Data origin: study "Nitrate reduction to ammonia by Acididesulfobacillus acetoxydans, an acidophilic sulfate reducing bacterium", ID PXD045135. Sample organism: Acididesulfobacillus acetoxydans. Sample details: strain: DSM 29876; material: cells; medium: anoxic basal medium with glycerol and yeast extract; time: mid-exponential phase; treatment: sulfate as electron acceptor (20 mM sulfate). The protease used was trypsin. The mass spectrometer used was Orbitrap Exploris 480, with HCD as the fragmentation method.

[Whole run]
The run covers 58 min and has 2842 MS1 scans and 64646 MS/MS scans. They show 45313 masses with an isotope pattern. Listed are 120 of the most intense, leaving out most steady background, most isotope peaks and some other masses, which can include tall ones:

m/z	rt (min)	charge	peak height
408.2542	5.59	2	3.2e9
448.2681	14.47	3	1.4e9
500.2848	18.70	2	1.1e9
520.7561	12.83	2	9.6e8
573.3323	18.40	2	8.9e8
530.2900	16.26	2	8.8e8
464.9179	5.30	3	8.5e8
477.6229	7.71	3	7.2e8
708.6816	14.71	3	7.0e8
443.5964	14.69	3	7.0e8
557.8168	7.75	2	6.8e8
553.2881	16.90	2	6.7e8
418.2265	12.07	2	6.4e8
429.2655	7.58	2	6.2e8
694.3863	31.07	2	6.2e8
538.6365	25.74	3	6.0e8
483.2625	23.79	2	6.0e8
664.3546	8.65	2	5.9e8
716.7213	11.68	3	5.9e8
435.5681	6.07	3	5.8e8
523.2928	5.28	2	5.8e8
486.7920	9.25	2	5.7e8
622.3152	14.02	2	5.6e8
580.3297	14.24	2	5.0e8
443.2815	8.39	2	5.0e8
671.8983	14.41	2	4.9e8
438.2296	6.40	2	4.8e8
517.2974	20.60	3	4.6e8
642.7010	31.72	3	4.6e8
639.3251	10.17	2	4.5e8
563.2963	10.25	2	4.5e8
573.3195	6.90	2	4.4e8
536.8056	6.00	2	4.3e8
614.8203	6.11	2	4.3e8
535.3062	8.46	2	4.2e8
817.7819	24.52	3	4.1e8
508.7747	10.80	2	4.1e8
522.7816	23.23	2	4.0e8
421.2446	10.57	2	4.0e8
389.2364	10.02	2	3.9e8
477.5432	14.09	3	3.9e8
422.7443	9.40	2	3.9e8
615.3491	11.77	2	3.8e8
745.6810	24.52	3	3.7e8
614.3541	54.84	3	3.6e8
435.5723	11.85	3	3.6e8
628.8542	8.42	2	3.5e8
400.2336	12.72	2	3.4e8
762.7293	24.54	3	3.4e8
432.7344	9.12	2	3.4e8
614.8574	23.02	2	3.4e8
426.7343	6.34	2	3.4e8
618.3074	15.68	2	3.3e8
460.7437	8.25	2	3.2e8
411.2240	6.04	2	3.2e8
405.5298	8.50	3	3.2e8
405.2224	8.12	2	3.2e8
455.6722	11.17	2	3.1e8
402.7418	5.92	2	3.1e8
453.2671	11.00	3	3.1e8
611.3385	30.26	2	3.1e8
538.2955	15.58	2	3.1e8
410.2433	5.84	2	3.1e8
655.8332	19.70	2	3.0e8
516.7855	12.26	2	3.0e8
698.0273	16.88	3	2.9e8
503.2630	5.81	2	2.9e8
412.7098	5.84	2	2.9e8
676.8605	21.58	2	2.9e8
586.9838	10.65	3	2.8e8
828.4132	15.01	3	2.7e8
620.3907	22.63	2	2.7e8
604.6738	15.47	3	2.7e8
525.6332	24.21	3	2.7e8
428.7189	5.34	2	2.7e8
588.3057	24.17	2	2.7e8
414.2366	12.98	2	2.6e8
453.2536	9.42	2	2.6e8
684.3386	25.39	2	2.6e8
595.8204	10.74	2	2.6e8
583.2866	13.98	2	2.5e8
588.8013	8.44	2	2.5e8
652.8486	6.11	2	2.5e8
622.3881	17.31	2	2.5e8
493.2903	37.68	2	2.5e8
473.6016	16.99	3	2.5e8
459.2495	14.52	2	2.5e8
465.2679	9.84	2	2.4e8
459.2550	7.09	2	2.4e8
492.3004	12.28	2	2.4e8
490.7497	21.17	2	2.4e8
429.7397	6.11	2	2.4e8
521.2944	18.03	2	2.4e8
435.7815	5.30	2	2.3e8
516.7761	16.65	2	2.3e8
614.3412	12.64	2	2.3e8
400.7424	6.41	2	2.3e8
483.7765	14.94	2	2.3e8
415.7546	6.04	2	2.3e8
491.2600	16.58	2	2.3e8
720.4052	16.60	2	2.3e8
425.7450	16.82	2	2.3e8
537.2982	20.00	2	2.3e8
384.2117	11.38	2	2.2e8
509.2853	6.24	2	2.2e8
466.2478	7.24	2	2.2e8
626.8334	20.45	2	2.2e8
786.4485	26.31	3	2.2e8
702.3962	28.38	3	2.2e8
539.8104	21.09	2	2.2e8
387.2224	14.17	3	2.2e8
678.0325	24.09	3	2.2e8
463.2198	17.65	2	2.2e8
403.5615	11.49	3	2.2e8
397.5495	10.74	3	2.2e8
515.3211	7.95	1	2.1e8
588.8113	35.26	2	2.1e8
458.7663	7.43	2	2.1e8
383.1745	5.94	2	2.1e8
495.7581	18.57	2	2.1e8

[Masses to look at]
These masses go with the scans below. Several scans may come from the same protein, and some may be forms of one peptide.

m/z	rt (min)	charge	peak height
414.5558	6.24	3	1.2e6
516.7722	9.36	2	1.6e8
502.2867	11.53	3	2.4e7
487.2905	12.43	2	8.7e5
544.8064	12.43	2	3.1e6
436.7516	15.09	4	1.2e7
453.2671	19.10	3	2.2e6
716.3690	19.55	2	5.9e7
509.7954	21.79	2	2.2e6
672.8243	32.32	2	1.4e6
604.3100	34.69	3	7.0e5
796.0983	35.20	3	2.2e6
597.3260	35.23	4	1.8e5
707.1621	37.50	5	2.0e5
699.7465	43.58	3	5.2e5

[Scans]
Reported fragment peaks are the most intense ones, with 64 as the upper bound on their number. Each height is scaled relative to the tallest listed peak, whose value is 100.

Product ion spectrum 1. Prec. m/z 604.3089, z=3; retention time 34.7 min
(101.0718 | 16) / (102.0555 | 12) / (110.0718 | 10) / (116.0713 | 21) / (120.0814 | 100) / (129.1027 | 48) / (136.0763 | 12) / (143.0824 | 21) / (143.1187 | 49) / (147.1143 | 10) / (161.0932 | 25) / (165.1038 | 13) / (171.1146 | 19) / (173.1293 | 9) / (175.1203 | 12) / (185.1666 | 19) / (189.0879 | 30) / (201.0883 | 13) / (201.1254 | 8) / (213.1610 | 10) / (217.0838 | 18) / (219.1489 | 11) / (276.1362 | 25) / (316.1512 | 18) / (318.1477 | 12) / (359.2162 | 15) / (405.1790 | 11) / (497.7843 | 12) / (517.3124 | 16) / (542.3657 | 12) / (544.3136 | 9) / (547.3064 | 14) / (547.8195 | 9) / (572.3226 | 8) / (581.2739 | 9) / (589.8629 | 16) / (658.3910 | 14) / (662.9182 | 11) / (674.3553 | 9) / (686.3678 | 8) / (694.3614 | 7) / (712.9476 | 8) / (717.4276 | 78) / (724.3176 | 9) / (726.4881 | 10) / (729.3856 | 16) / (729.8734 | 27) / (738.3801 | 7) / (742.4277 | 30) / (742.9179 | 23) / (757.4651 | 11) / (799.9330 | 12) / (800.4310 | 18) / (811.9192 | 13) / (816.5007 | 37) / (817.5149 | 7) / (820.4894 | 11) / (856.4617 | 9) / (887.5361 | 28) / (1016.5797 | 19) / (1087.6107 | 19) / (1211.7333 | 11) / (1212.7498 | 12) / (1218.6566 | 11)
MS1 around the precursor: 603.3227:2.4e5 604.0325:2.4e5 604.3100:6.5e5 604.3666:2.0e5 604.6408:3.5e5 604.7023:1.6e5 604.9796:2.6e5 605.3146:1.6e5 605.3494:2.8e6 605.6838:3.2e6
Best match: STFQEMAEAVISGNAKK
Confidence in the match: 99%
Matched peaks: 101.0718 (imm(Q)), 102.0555 (imm(E)), 120.0814 (imm(F)), 129.1027 (y1-H2O+), 143.1187 (internal AV-CO), 147.1143 (y1+), 161.0932 (a2+), 171.1146 (internal AV), 173.1293 (internal IS-CO), 185.1666 (internal VI-CO), 189.0879 (b2+), 201.0883 (internal AE), 201.1254 (internal IS), 213.1610 (internal VI), 276.1362 (internal FQ), 318.1477 (b3-H2O+), 359.2162 (y7++), 405.1790 (internal FQE), 517.3124 (y5+), 544.3136 (y11++), 674.3553 (y13++), 717.4276 (y7+), 729.3856 (y14-H2O++), 729.8734 (y14-NH3++), 738.3801 (y14++), 811.9192 (y15++), 816.5007 (y8+), 887.5361 (y9+), 1016.5797 (y10+), 1087.6107 (y11+), 1218.6566 (y12+)

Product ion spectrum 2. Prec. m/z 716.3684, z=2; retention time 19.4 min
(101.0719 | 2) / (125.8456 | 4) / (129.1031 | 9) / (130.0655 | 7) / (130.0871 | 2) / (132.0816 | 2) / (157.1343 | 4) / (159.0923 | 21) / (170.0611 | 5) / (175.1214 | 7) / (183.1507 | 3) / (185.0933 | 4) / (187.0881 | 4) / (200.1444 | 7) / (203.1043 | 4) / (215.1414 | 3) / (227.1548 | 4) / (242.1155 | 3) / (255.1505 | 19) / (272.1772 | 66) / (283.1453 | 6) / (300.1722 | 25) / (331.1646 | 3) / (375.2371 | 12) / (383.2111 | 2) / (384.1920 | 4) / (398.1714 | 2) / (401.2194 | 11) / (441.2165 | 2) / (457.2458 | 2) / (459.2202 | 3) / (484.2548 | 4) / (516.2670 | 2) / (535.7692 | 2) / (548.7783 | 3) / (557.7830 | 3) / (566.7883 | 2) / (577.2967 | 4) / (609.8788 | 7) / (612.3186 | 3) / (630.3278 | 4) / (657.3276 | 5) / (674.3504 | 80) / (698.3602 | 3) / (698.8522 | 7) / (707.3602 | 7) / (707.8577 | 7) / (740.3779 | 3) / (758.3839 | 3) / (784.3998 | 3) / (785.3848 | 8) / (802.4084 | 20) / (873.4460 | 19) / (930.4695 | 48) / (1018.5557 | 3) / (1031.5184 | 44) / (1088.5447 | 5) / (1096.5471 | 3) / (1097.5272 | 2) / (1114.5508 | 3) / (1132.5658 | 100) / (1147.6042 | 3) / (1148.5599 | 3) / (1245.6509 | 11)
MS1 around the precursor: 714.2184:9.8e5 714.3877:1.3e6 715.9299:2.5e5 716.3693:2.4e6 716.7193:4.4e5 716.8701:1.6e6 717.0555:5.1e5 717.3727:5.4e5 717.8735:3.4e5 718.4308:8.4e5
Best match: WLTTGAQPSDTVR
Confidence in the match: 99%
Matched peaks: 101.0719 (imm(Q)), 159.0923 (imm(W)), 175.1214 (y1+), 185.0933 (internal PS), 203.1043 (internal TT), 215.1414 (internal LT), 272.1772 (a2+), 300.1722 (b2+), 331.1646 (internal TTGA), 375.2371 (y3+), 383.2111 (b3-H2O+), 384.1920 (internal AQPS), 401.2194 (b3+), 484.2548 (b4-H2O+), 516.2670 (y10++), 557.7830 (y11-H2O++), 566.7883 (y11++), 577.2967 (y5+), 612.3186 (b6-H2O+), 630.3278 (b6+), 657.3276 (y6-NH3+), 674.3504 (y6+), 707.3602 (parent-H2O++), 707.8577 (parent-NH3++), 740.3779 (b7-H2O+), 758.3839 (b7+), 784.3998 (y7-H2O+), 785.3848 (y7-NH3+), 802.4084 (y7+), 873.4460 (y8+), 930.4695 (y9+), 1031.5184 (y10+), 1114.5508 (y11-H2O+), 1132.5658 (y11+), 1245.6509 (y12+)

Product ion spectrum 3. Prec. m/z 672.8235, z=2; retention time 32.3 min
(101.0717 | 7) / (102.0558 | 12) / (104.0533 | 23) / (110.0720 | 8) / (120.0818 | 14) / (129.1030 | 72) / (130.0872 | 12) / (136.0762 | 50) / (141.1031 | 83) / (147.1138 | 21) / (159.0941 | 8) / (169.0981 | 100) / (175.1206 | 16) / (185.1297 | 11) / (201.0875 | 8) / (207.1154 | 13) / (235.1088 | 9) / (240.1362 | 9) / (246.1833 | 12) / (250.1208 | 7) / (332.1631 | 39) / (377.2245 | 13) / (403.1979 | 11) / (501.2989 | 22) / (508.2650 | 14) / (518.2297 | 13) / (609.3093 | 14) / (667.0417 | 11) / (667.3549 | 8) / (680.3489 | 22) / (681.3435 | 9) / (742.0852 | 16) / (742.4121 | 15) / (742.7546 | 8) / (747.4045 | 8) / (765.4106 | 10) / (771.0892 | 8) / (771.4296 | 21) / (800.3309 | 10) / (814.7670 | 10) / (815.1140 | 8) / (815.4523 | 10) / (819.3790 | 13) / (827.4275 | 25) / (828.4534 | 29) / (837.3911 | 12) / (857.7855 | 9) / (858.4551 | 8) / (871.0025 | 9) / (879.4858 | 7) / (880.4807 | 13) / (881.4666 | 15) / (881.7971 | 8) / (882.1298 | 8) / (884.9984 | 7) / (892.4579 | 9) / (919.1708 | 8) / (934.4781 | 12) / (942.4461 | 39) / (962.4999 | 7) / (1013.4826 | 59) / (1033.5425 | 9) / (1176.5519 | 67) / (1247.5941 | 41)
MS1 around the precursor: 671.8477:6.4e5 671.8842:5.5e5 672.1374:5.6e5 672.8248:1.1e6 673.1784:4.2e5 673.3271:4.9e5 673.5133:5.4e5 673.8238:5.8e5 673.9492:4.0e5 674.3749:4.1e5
Best match: PAYADFATMMVK
Confidence in the match: 99%
Matched peaks: 104.0533 (imm(M)), 120.0818 (imm(F)), 129.1030 (y1-H2O+), 130.0872 (y1-NH3+), 136.0762 (imm(Y)), 141.1031 (a2+), 147.1138 (y1+), 169.0981 (b2+), 207.1154 (internal AY-CO), 235.1088 (internal AY), 246.1833 (y2+), 332.1631 (b3+), 377.2245 (y3+), 403.1979 (b4+), 508.2650 (y4+), 518.2297 (b5+), 609.3093 (y5+), 680.3489 (y6+), 819.3790 (b8-H2O+), 827.4275 (y7+), 837.3911 (b8+), 942.4461 (y8+), 1013.4826 (y9+), 1176.5519 (y10+), 1247.5941 (y11+)

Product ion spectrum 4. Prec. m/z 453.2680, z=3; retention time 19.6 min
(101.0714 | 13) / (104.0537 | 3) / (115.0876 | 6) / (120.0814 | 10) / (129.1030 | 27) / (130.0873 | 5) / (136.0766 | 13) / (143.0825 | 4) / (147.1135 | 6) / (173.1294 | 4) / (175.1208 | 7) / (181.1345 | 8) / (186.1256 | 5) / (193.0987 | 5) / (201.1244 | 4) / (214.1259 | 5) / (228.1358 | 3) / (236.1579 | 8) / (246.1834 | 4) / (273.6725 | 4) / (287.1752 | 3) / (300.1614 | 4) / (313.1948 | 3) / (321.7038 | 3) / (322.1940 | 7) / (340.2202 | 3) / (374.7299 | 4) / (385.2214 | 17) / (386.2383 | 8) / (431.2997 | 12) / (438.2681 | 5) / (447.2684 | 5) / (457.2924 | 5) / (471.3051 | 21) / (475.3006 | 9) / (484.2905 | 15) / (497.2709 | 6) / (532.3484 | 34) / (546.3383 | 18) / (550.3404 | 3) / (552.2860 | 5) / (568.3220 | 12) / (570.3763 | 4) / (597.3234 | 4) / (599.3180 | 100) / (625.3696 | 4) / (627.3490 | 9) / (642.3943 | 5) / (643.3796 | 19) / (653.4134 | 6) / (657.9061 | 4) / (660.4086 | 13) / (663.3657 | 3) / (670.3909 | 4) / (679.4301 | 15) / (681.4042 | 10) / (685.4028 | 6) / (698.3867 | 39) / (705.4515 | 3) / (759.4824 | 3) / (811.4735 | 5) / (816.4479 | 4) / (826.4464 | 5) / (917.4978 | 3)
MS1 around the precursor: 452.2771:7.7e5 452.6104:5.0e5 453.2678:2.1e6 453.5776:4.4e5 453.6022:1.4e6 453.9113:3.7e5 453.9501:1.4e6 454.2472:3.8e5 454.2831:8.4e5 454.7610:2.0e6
Best match: RIDVDVQTGKVK
Confidence in the match: 99%
Matched peaks: 101.0714 (imm(Q)), 129.1030 (y1-H2O+), 130.0873 (y1-NH3+), 147.1135 (y1+), 186.1256 (internal GK), 228.1358 (internal VQ), 246.1834 (y2+), 287.1752 (internal TGK), 300.1614 (b5++), 321.7038 (y6-H2O++), 322.1940 (y6-NH3++), 385.2214 (b3+), 431.2997 (y4+), 447.2684 (parent-H2O+++), 484.2905 (b4+), 532.3484 (y5+), 599.3180 (b5+), 642.3943 (y6-H2O+), 643.3796 (y6-NH3+), 660.4086 (y6+), 670.3909 (a6+), 698.3867 (b6+), 759.4824 (y7+), 826.4464 (b7+)
Likely also present: AALDATMDLGRPK [z=3] - 143.0825 (b2+), 457.2924 (y4+), 570.3763 (y5+), 685.4028 (y6+), 816.4479 (y7+), 917.4978 (y8+)

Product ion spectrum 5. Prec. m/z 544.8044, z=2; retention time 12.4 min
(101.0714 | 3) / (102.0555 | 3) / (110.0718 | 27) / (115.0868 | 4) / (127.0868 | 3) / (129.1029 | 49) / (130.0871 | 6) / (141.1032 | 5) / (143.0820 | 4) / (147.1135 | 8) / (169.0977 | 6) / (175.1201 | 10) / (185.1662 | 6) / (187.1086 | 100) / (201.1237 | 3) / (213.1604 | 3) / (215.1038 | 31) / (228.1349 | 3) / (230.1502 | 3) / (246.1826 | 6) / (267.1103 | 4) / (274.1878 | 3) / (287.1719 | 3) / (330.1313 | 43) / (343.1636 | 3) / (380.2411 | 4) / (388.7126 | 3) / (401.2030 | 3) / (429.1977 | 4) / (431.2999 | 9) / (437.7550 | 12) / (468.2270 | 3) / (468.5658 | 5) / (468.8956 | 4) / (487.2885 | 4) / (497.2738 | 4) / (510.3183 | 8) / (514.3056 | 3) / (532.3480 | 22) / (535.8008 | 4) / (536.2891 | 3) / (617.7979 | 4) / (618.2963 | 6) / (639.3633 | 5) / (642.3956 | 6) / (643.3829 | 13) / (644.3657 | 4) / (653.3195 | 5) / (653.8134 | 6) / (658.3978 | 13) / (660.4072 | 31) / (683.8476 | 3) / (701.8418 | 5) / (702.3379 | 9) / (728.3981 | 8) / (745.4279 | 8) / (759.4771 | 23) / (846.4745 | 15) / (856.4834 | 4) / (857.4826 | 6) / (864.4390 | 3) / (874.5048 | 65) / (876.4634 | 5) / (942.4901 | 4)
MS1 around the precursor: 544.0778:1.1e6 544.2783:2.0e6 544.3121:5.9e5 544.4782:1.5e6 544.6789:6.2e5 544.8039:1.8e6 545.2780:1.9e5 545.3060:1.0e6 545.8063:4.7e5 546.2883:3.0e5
Against scan 4, this peptide measures about 269.19 Da lighter. Recurring here: scan 4's y1+, y2+, y4+, y5+, y6+ and y7+. Shifted by that mass: scan 4's b4+ to 215.1038 (b2+ here), b5+ to 330.1313 (b3+ here), b6+ to 429.1977 (b4+ here).
Best match: DVDVQTGKVK
Confidence in the match: 99%
Matched peaks: 101.0714 (imm(Q)), 129.1029 (y1-H2O+), 130.0871 (y1-NH3+), 147.1135 (y1+), 187.1086 (a2+), 215.1038 (b2+), 228.1349 (internal VQ), 246.1826 (y2+), 287.1719 (internal TGK), 330.1313 (b3+), 343.1636 (internal DVQ), 380.2411 (y7++), 401.2030 (a4+), 429.1977 (b4+), 431.2999 (y4+), 437.7550 (y8++), 487.2885 (y9++), 532.3480 (y5+), 535.8008 (parent-H2O++), 536.2891 (parent-NH3++), 642.3956 (y6-H2O+), 643.3829 (y6-NH3+), 660.4072 (y6+), 759.4771 (y7+), 857.4826 (y8-NH3+), 874.5048 (y8+), 942.4901 (b9+)

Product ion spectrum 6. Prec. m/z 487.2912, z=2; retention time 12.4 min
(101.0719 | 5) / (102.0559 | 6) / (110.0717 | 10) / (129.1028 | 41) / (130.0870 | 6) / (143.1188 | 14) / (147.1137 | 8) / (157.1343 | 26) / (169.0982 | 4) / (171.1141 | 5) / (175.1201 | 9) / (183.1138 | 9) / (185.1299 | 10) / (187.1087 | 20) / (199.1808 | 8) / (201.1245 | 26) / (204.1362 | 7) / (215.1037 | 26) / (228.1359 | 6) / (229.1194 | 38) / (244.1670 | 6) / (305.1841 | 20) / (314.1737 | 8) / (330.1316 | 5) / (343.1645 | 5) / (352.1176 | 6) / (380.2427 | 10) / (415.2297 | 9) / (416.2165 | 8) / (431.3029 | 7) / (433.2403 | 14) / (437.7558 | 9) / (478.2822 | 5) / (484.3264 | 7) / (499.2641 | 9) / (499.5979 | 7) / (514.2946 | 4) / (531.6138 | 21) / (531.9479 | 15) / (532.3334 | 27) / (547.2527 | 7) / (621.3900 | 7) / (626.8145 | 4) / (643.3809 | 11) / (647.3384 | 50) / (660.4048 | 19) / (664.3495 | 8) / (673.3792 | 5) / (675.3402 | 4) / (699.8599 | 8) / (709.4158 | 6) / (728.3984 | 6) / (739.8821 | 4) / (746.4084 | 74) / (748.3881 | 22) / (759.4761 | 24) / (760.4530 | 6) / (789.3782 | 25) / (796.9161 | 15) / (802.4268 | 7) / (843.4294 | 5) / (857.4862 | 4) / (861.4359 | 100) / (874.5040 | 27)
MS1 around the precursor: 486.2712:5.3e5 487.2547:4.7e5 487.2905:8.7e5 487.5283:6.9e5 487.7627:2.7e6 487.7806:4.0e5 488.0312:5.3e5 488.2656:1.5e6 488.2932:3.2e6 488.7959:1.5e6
Against scan 5, the neutral mass is about 115.03 Da lighter. The two peak together, so the shorter may have broken off the longer in the ion source. Recurring here: scan 5's y1+, y4+, y6+, y7+, y7++, y8+ and y8++. Shifted by that mass: scan 5's b3+ to 215.1037 (b2+ here), b4+ to 314.1737 (b3+ here).
Best match: VDVQTGKVK
Confidence in the match: 99%
Matched peaks: 101.0719 (imm(Q)), 129.1028 (y1-H2O+), 130.0870 (y1-NH3+), 147.1137 (y1+), 187.1087 (a2+), 215.1037 (b2+), 314.1737 (b3+), 343.1645 (internal DVQ), 380.2427 (y7++), 415.2297 (internal QTGK), 431.3029 (y4+), 437.7558 (y8++), 478.2822 (parent-H2O++), 643.3809 (y6-NH3+), 660.4048 (y6+), 728.3984 (b7+), 759.4761 (y7+), 874.5040 (y8+)

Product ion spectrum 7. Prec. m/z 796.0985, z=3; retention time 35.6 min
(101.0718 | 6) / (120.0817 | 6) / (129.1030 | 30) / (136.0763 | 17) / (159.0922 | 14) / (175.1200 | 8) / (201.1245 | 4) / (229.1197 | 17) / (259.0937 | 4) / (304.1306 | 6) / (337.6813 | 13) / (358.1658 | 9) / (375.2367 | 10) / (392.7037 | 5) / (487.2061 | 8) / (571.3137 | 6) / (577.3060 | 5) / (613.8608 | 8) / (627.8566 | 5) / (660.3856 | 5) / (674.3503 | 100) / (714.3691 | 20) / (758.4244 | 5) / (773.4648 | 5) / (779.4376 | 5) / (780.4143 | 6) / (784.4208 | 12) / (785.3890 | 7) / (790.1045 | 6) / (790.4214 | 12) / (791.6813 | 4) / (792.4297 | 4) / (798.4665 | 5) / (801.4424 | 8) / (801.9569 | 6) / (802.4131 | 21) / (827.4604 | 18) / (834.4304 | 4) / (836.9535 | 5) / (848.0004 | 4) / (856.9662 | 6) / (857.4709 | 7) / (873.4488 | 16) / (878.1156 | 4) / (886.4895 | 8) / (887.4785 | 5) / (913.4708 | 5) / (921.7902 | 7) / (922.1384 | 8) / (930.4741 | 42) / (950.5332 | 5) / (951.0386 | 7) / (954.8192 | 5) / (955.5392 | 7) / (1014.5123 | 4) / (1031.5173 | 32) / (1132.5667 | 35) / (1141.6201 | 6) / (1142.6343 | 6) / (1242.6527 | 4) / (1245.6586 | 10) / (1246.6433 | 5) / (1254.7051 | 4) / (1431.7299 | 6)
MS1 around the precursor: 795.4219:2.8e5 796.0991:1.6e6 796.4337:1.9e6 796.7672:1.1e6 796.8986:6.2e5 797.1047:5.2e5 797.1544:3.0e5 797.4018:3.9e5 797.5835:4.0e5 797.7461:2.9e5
Relative to scan 2, this peptide measures about 954.55 Da heavier. The peaks in common include that scan's y5+, y6+, y7+, y8+, y9+, y10+, y11+ and y12+. Shifted by that mass: scan 2's b2+ to 1254.7051 (b10+ here).
Best match: IDEEKVLKWLTTGAQPSDTVR
Confidence in the match: 99%
Matched peaks: 101.0718 (imm(Q)), 159.0922 (imm(W)), 175.1200 (y1+), 201.1245 (a2+), 229.1197 (b2+), 259.0937 (internal EE), 337.6813 (y6++), 358.1658 (b3+), 375.2367 (y3+), 392.7037 (y7-H2O++), 487.2061 (b4+), 571.3137 (b9++), 577.3060 (y5+), 627.8566 (b10++), 674.3503 (y6+), 714.3691 (b6+), 780.4143 (y14++), 784.4208 (b14-NH3++), 785.3890 (y7-NH3+), 790.1045 (parent-H2O+++), 790.4214 (parent-NH3+++), 802.4131 (y7+), 827.4604 (b7+), 836.9535 (y15++), 856.9662 (b15++), 857.4709 (b15++ iso1), 873.4488 (y8+), 886.4895 (y16++), 930.4741 (y9+), 950.5332 (y17++), 951.0386 (y17++ iso1), 955.5392 (b8+), 1031.5173 (y10+), 1132.5667 (y11+), 1141.6201 (b9+), 1245.6586 (y12+), 1254.7051 (b10+), 1431.7299 (y13+)

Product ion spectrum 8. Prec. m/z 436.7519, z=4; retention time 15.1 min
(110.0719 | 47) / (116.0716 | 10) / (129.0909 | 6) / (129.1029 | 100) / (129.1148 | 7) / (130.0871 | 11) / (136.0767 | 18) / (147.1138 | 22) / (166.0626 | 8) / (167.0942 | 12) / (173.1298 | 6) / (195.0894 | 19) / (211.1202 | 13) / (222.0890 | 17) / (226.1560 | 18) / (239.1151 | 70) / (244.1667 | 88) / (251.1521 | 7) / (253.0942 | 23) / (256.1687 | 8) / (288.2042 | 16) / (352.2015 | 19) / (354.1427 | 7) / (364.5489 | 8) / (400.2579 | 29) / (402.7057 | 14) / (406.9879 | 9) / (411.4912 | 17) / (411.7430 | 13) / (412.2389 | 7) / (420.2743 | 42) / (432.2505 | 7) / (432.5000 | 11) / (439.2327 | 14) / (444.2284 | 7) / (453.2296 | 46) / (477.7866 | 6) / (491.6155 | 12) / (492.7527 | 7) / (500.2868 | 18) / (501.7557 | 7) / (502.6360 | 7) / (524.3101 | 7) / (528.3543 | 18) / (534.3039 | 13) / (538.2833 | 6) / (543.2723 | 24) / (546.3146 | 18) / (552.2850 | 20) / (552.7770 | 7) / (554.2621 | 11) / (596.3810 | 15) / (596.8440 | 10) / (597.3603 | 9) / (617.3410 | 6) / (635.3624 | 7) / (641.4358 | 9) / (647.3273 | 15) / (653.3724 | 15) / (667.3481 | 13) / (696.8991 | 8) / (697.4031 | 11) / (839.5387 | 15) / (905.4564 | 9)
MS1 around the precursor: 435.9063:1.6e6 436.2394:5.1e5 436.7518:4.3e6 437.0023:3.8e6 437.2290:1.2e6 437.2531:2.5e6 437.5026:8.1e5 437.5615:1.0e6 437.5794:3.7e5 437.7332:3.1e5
Best match: THLSLTHDPTLKGVPK
Confidence in the match: 99%
Matched peaks: 110.0719 (imm(H)), 129.1029 (y1-H2O+), 130.0871 (y1-NH3+), 147.1138 (y1+), 211.1202 (a2+), 226.1560 (y2-H2O+), 239.1151 (b2+), 244.1667 (y2+), 251.1521 (internal HL), 253.0942 (internal HD), 256.1687 (y5-NH3++), 352.2015 (b3+), 354.1427 (internal THD), 364.5489 (y10+++), 400.2579 (y4+), 411.4912 (y15++++), 411.7430 (y15++++ iso1), 420.2743 (y8++), 432.2505 (parent-H2O++++), 432.5000 (parent-NH3++++), 439.2327 (b4+), 444.2284 (b8-H2O++), 453.2296 (b8++), 477.7866 (y9++), 492.7527 (b9-H2O++), 501.7557 (b9++), 502.6360 (y14+++), 528.3543 (y5+), 534.3039 (b5-H2O+), 543.2723 (b10-H2O++), 546.3146 (y10++), 552.2850 (b10++), 596.3810 (internal PTLKGV), 596.8440 (y11++), 635.3624 (b6-H2O+), 641.4358 (y6+), 653.3724 (b6+), 696.8991 (y13++), 697.4031 (y13++ iso1), 839.5387 (y8+), 905.4564 (b8+)

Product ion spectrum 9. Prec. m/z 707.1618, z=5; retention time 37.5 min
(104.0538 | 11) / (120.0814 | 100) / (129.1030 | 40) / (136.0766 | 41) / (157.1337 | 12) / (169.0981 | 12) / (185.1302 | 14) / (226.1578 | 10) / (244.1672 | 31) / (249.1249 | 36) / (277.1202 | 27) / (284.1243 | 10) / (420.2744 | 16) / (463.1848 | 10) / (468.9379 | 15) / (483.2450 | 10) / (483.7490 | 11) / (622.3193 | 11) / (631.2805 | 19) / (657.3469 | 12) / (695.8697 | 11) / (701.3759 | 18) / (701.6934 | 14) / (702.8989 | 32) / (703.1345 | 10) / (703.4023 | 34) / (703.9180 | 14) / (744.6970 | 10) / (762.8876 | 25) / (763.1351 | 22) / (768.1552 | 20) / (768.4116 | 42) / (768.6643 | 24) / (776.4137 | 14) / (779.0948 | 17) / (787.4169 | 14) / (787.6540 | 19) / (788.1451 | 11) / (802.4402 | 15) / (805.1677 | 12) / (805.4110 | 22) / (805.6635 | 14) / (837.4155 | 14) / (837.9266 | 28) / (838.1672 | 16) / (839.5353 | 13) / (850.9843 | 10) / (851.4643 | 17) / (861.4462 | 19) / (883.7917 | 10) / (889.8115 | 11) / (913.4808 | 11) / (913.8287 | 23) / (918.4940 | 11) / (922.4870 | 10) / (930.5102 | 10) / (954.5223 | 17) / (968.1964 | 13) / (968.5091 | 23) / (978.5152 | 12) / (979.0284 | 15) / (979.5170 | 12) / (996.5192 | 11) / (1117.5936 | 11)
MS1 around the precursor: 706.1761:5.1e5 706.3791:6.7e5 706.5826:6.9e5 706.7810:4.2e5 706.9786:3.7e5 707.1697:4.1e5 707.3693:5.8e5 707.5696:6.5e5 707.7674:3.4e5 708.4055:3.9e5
Against scan 8, the neutral mass is about 1787.79 Da heavier. Recurring here: scan 8's y2+, y8+ and y8++.
Best match: FEADPAYADFATMMVKTHLSLTHDPTLKGVPK
Confidence in the match: 90%
Matched peaks: 104.0538 (imm(M)), 120.0814 (imm(F)), 129.1030 (y1-H2O+), 136.0766 (imm(Y)), 226.1578 (y2-H2O+), 244.1672 (y2+), 249.1249 (a2+), 277.1202 (b2+), 284.1243 (internal ADP), 420.2744 (y8++), 463.1848 (b4+), 631.2805 (b6+), 802.4402 (y22+++), 839.5353 (y8+), 851.4643 (y23+++), 889.8115 (y24+++), 913.4808 (y25+++)

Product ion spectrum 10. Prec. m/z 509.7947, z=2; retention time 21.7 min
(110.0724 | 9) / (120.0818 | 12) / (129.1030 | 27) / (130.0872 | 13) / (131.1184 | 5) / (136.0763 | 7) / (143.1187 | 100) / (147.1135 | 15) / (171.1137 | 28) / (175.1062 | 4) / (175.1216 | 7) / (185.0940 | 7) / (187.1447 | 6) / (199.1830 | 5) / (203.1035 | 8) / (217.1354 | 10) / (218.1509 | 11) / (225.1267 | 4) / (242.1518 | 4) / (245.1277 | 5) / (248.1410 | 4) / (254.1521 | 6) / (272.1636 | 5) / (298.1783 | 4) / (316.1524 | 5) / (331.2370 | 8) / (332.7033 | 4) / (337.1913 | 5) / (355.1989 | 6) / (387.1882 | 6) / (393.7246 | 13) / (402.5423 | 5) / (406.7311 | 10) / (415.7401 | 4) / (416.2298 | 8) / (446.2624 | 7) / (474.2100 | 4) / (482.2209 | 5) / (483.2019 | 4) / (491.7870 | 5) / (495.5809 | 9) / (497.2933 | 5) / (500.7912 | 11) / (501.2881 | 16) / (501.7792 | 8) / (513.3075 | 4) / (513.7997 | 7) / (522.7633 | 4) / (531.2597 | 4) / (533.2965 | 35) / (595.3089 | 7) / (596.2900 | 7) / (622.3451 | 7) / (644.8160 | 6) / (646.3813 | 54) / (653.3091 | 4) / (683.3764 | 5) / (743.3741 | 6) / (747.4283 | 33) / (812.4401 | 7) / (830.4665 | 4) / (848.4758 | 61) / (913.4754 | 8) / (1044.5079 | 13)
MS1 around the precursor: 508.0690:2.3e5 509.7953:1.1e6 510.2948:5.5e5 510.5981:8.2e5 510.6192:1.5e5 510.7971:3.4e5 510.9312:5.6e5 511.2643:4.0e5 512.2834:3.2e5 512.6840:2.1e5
Best match: GITTISDLAK
Confidence in the match: 99%
Matched peaks: 129.1030 (y1-H2O+), 130.0872 (y1-NH3+), 143.1187 (a2+), 147.1135 (y1+), 171.1137 (b2+), 185.0940 (internal TT-H2O), 203.1035 (internal TT), 218.1509 (y2+), 254.1521 (b3-H2O+), 272.1636 (b3+), 316.1524 (internal ISD), 331.2370 (y3+), 355.1989 (b4-H2O+), 387.1882 (internal SDLA), 415.7401 (y8-H2O++), 416.2298 (y8-NH3++), 446.2624 (y4+), 500.7912 (parent-H2O++), 533.2965 (y5+), 646.3813 (y6+), 747.4283 (y7+), 830.4665 (y8-H2O+), 848.4758 (y8+)

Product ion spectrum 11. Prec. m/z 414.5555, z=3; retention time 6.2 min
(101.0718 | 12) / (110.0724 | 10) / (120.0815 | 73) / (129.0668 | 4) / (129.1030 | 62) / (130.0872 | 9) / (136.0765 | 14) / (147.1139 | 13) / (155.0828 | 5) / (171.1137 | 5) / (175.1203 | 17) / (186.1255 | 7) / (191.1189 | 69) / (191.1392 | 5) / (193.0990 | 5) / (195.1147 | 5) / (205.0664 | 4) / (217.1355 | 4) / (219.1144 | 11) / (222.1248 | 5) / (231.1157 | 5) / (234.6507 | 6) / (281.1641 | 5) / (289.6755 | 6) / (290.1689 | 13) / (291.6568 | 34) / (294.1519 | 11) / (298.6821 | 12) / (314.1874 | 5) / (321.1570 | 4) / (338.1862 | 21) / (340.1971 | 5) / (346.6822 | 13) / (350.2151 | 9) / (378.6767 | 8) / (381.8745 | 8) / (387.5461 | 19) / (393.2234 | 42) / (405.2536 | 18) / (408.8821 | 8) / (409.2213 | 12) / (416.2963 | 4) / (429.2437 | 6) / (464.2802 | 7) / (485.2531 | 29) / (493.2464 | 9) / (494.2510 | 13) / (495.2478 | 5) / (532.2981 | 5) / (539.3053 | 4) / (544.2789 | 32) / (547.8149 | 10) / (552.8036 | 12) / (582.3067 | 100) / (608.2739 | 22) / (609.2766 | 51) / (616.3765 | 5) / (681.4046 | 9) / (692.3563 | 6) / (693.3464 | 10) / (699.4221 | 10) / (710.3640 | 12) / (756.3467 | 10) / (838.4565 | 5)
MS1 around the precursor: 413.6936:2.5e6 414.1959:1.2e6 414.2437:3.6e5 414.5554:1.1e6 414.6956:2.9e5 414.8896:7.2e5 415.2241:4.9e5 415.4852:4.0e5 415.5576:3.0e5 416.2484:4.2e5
Best match: M[+15.9949]GAKKQPFYR
Confidence in the match: 99%
Matched peaks: 101.0718 (imm(Q)), 120.0815 (imm(F)), 136.0765 (imm(Y)), 175.1203 (y1+), 205.0664 (b2+), 291.6568 (y4++), 321.1570 (y2-NH3+), 338.1862 (y2+), 393.2234 (parent-CH4SO+++), 408.8821 (parent-NH3+++), 485.2531 (y3+), 532.2981 (b5+), 539.3053 (y9-NH3++), 547.8149 (y9++), 582.3067 (y4+), 693.3464 (y5-NH3+), 710.3640 (y5+), 838.4565 (y6+)

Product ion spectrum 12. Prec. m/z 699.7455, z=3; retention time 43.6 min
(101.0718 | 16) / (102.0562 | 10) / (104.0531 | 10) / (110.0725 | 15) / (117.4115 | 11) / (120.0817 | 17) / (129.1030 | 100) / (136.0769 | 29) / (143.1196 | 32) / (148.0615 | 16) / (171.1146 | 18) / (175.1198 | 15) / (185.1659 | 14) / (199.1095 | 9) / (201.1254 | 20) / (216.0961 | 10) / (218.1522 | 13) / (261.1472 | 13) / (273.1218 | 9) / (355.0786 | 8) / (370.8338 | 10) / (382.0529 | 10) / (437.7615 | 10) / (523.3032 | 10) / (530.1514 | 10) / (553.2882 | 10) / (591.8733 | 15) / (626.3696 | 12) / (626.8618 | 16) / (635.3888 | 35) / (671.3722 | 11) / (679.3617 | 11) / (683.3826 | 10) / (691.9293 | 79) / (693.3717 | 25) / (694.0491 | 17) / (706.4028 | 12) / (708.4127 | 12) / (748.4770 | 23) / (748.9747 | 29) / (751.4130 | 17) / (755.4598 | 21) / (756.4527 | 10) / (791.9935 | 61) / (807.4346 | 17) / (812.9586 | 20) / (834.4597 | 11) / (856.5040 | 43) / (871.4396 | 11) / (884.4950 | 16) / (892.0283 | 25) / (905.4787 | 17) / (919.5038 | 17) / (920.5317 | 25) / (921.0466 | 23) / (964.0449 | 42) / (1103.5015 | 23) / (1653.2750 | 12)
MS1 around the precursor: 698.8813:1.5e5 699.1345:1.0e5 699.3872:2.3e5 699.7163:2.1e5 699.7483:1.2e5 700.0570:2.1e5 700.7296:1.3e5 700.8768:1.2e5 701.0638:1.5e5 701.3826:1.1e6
Best match: GISGAESILSPLSGTLRGLLR
Confidence in the match: 99%
Matched peaks: 102.0562 (imm(E)), 143.1196 (a2+), 171.1146 (b2+), 175.1198 (y1+), 591.8733 (y11++), 626.3696 (y12-H2O++), 626.8618 (y12-NH3++), 635.3888 (y12++), 691.9293 (y13++), 748.4770 (y14++), 748.9747 (y14++ iso1), 791.9935 (y15++), 856.5040 (y16++), 892.0283 (y17++), 920.5317 (y18++), 964.0449 (y19++)

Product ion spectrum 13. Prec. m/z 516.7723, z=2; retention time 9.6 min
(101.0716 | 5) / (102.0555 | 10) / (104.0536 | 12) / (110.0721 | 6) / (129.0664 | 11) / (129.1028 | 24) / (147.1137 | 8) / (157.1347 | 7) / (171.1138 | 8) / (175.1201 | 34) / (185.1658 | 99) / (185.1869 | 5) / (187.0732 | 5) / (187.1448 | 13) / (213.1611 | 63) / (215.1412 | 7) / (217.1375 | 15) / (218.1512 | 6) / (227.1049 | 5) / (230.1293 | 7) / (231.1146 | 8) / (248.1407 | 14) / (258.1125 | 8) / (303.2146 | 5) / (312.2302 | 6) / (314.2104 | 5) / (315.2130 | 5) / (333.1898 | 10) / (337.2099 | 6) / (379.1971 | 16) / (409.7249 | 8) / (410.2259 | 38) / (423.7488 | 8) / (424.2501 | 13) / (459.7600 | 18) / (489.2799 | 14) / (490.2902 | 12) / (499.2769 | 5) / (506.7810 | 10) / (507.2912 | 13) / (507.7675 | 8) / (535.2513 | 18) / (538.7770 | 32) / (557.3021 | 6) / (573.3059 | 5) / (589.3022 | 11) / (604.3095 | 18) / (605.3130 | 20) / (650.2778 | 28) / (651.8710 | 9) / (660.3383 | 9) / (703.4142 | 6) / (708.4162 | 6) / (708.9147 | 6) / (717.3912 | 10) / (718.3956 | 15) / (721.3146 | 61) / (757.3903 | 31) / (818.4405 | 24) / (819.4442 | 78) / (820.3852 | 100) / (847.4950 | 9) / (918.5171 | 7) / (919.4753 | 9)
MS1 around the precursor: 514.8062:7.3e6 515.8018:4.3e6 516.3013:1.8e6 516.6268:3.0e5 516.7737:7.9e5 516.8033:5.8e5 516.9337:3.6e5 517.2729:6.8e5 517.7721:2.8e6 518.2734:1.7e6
Best match: LVVADSDSAR
Confidence in the match: 99%
Matched peaks: 175.1201 (y1+), 185.1658 (a2+), 213.1611 (b2+), 312.2302 (b3+), 333.1898 (y3+), 507.7675 (parent-H2O++), 535.2513 (y5+), 650.2778 (y6+), 721.3146 (y7+), 820.3852 (y8+)
Likely also present: LVTLDKADR [z=2] - 314.2104 (b3+), 489.2799 (y4+), 604.3095 (y5+), 717.3912 (y6+), 818.4405 (y7+)

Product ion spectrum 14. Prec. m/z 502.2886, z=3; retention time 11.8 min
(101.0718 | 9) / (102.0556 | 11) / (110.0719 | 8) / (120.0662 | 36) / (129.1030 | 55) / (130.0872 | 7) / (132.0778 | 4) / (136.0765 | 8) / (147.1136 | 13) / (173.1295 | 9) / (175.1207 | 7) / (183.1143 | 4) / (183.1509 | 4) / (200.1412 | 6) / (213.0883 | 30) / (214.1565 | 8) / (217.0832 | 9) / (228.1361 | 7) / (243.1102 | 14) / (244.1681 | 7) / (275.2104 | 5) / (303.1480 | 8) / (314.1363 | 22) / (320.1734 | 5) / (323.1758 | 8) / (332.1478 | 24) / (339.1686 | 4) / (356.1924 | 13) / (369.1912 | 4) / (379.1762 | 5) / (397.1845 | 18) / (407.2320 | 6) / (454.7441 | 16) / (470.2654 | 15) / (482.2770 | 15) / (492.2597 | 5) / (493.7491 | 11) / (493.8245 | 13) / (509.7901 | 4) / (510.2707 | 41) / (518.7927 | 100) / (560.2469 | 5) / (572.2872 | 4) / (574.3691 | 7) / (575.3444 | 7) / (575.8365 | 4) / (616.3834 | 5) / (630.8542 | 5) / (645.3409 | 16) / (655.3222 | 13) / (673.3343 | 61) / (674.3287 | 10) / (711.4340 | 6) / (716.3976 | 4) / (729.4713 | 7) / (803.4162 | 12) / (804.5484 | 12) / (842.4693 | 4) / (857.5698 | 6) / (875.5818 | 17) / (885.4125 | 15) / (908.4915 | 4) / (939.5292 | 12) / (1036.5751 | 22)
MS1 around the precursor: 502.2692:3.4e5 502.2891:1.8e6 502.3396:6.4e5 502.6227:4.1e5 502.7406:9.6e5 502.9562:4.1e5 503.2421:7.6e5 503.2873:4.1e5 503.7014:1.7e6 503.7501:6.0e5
Best match: INQIPPMHSALRK
Confidence in the match: 99%
Matched peaks: 101.0718 (imm(Q)), 110.0719 (imm(H)), 129.1030 (y1-H2O+), 130.0872 (y1-NH3+), 147.1136 (y1+), 200.1412 (a2+), 228.1361 (b2+), 339.1686 (b3-NH3+), 356.1924 (b3+), 470.2654 (y8++), 509.7901 (y9-H2O++), 518.7927 (y9++), 574.3691 (y5+), 630.8542 (y11-NH3++), 711.4340 (y6+), 842.4693 (y7+), 939.5292 (y8+), 1036.5751 (y9+)

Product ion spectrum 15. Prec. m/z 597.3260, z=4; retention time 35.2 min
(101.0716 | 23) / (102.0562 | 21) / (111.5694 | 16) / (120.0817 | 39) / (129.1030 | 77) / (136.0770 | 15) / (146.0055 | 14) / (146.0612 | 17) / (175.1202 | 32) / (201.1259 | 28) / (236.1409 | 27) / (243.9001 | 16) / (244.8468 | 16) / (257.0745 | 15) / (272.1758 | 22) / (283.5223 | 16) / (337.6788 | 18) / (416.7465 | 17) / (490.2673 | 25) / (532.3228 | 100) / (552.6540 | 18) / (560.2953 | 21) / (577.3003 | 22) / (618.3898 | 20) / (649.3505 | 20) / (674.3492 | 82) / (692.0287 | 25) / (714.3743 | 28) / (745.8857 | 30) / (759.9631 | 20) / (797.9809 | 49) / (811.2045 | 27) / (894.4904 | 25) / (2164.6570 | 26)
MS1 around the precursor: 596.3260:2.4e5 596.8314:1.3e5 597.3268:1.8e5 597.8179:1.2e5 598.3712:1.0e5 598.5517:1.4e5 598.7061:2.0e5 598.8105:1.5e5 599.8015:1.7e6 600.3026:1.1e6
The same neutral mass as scan 7, at another charge and at about the same time. Recurring here: scan 7's b6+, y1+, y5+, y6+ and y6++.
Best match: IDEEKVLKWLTTGAQPSDTVR
Confidence in the match: 90%
Matched peaks: 101.0716 (imm(Q)), 102.0562 (imm(E)), 175.1202 (y1+), 201.1259 (a2+), 337.6788 (y6++), 490.2673 (y4+), 577.3003 (y5+), 674.3492 (y6+), 714.3743 (b6+)

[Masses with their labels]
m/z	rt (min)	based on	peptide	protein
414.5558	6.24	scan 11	M[+15.9949]GAKKQPFYR	rpsP
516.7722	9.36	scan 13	LVVADSDSAR	rpsP
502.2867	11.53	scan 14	INQIPPMHSALRK	truB
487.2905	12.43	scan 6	VDVQTGKVK	fhs
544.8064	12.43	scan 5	DVDVQTGKVK	fhs
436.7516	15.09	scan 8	THLSLTHDPTLKGVPK	fhs
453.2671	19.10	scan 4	RIDVDVQTGKVK	fhs
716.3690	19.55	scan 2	WLTTGAQPSDTVR	rpsP
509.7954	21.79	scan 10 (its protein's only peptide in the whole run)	GITTISDLAK	Glycine betaine/carnitine/choline-binding protein OpuCC (A0A8S0X4S2) (rests on one peptide)
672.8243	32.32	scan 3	PAYADFATMMVK	fhs
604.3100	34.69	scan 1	STFQEMAEAVISGNAKK	Cobalamin (Vitamin B12)-binding domain protein (A0A8S0WNL6)
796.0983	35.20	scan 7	IDEEKVLKWLTTGAQPSDTVR	rpsP
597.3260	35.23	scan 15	IDEEKVLKWLTTGAQPSDTVR	rpsP
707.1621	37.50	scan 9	FEADPAYADFATMMVKTHLSLTHDPTLKGVPK	fhs
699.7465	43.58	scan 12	GISGAESILSPLSGTLRGLLR	Selenium-dependent molybdenum hydroxylase system protein, YqeB (A0A8S0W765)

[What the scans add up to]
- Scans 2, 7, 11, 13 and 15: 4 peptides of Small ribosomal subunit protein bS16 (rpsP, A0A8S0Y430). These scans cover residues 10-29 and 51-71 of its 87 residues.
- Scans 3, 4, 5, 6, 8 and 9: 6 peptides of Formate--tetrahydrofolate ligase (fhs, A0A8S0VVP6). These scans cover residues 502-533 and 572-583 of its 586 residues.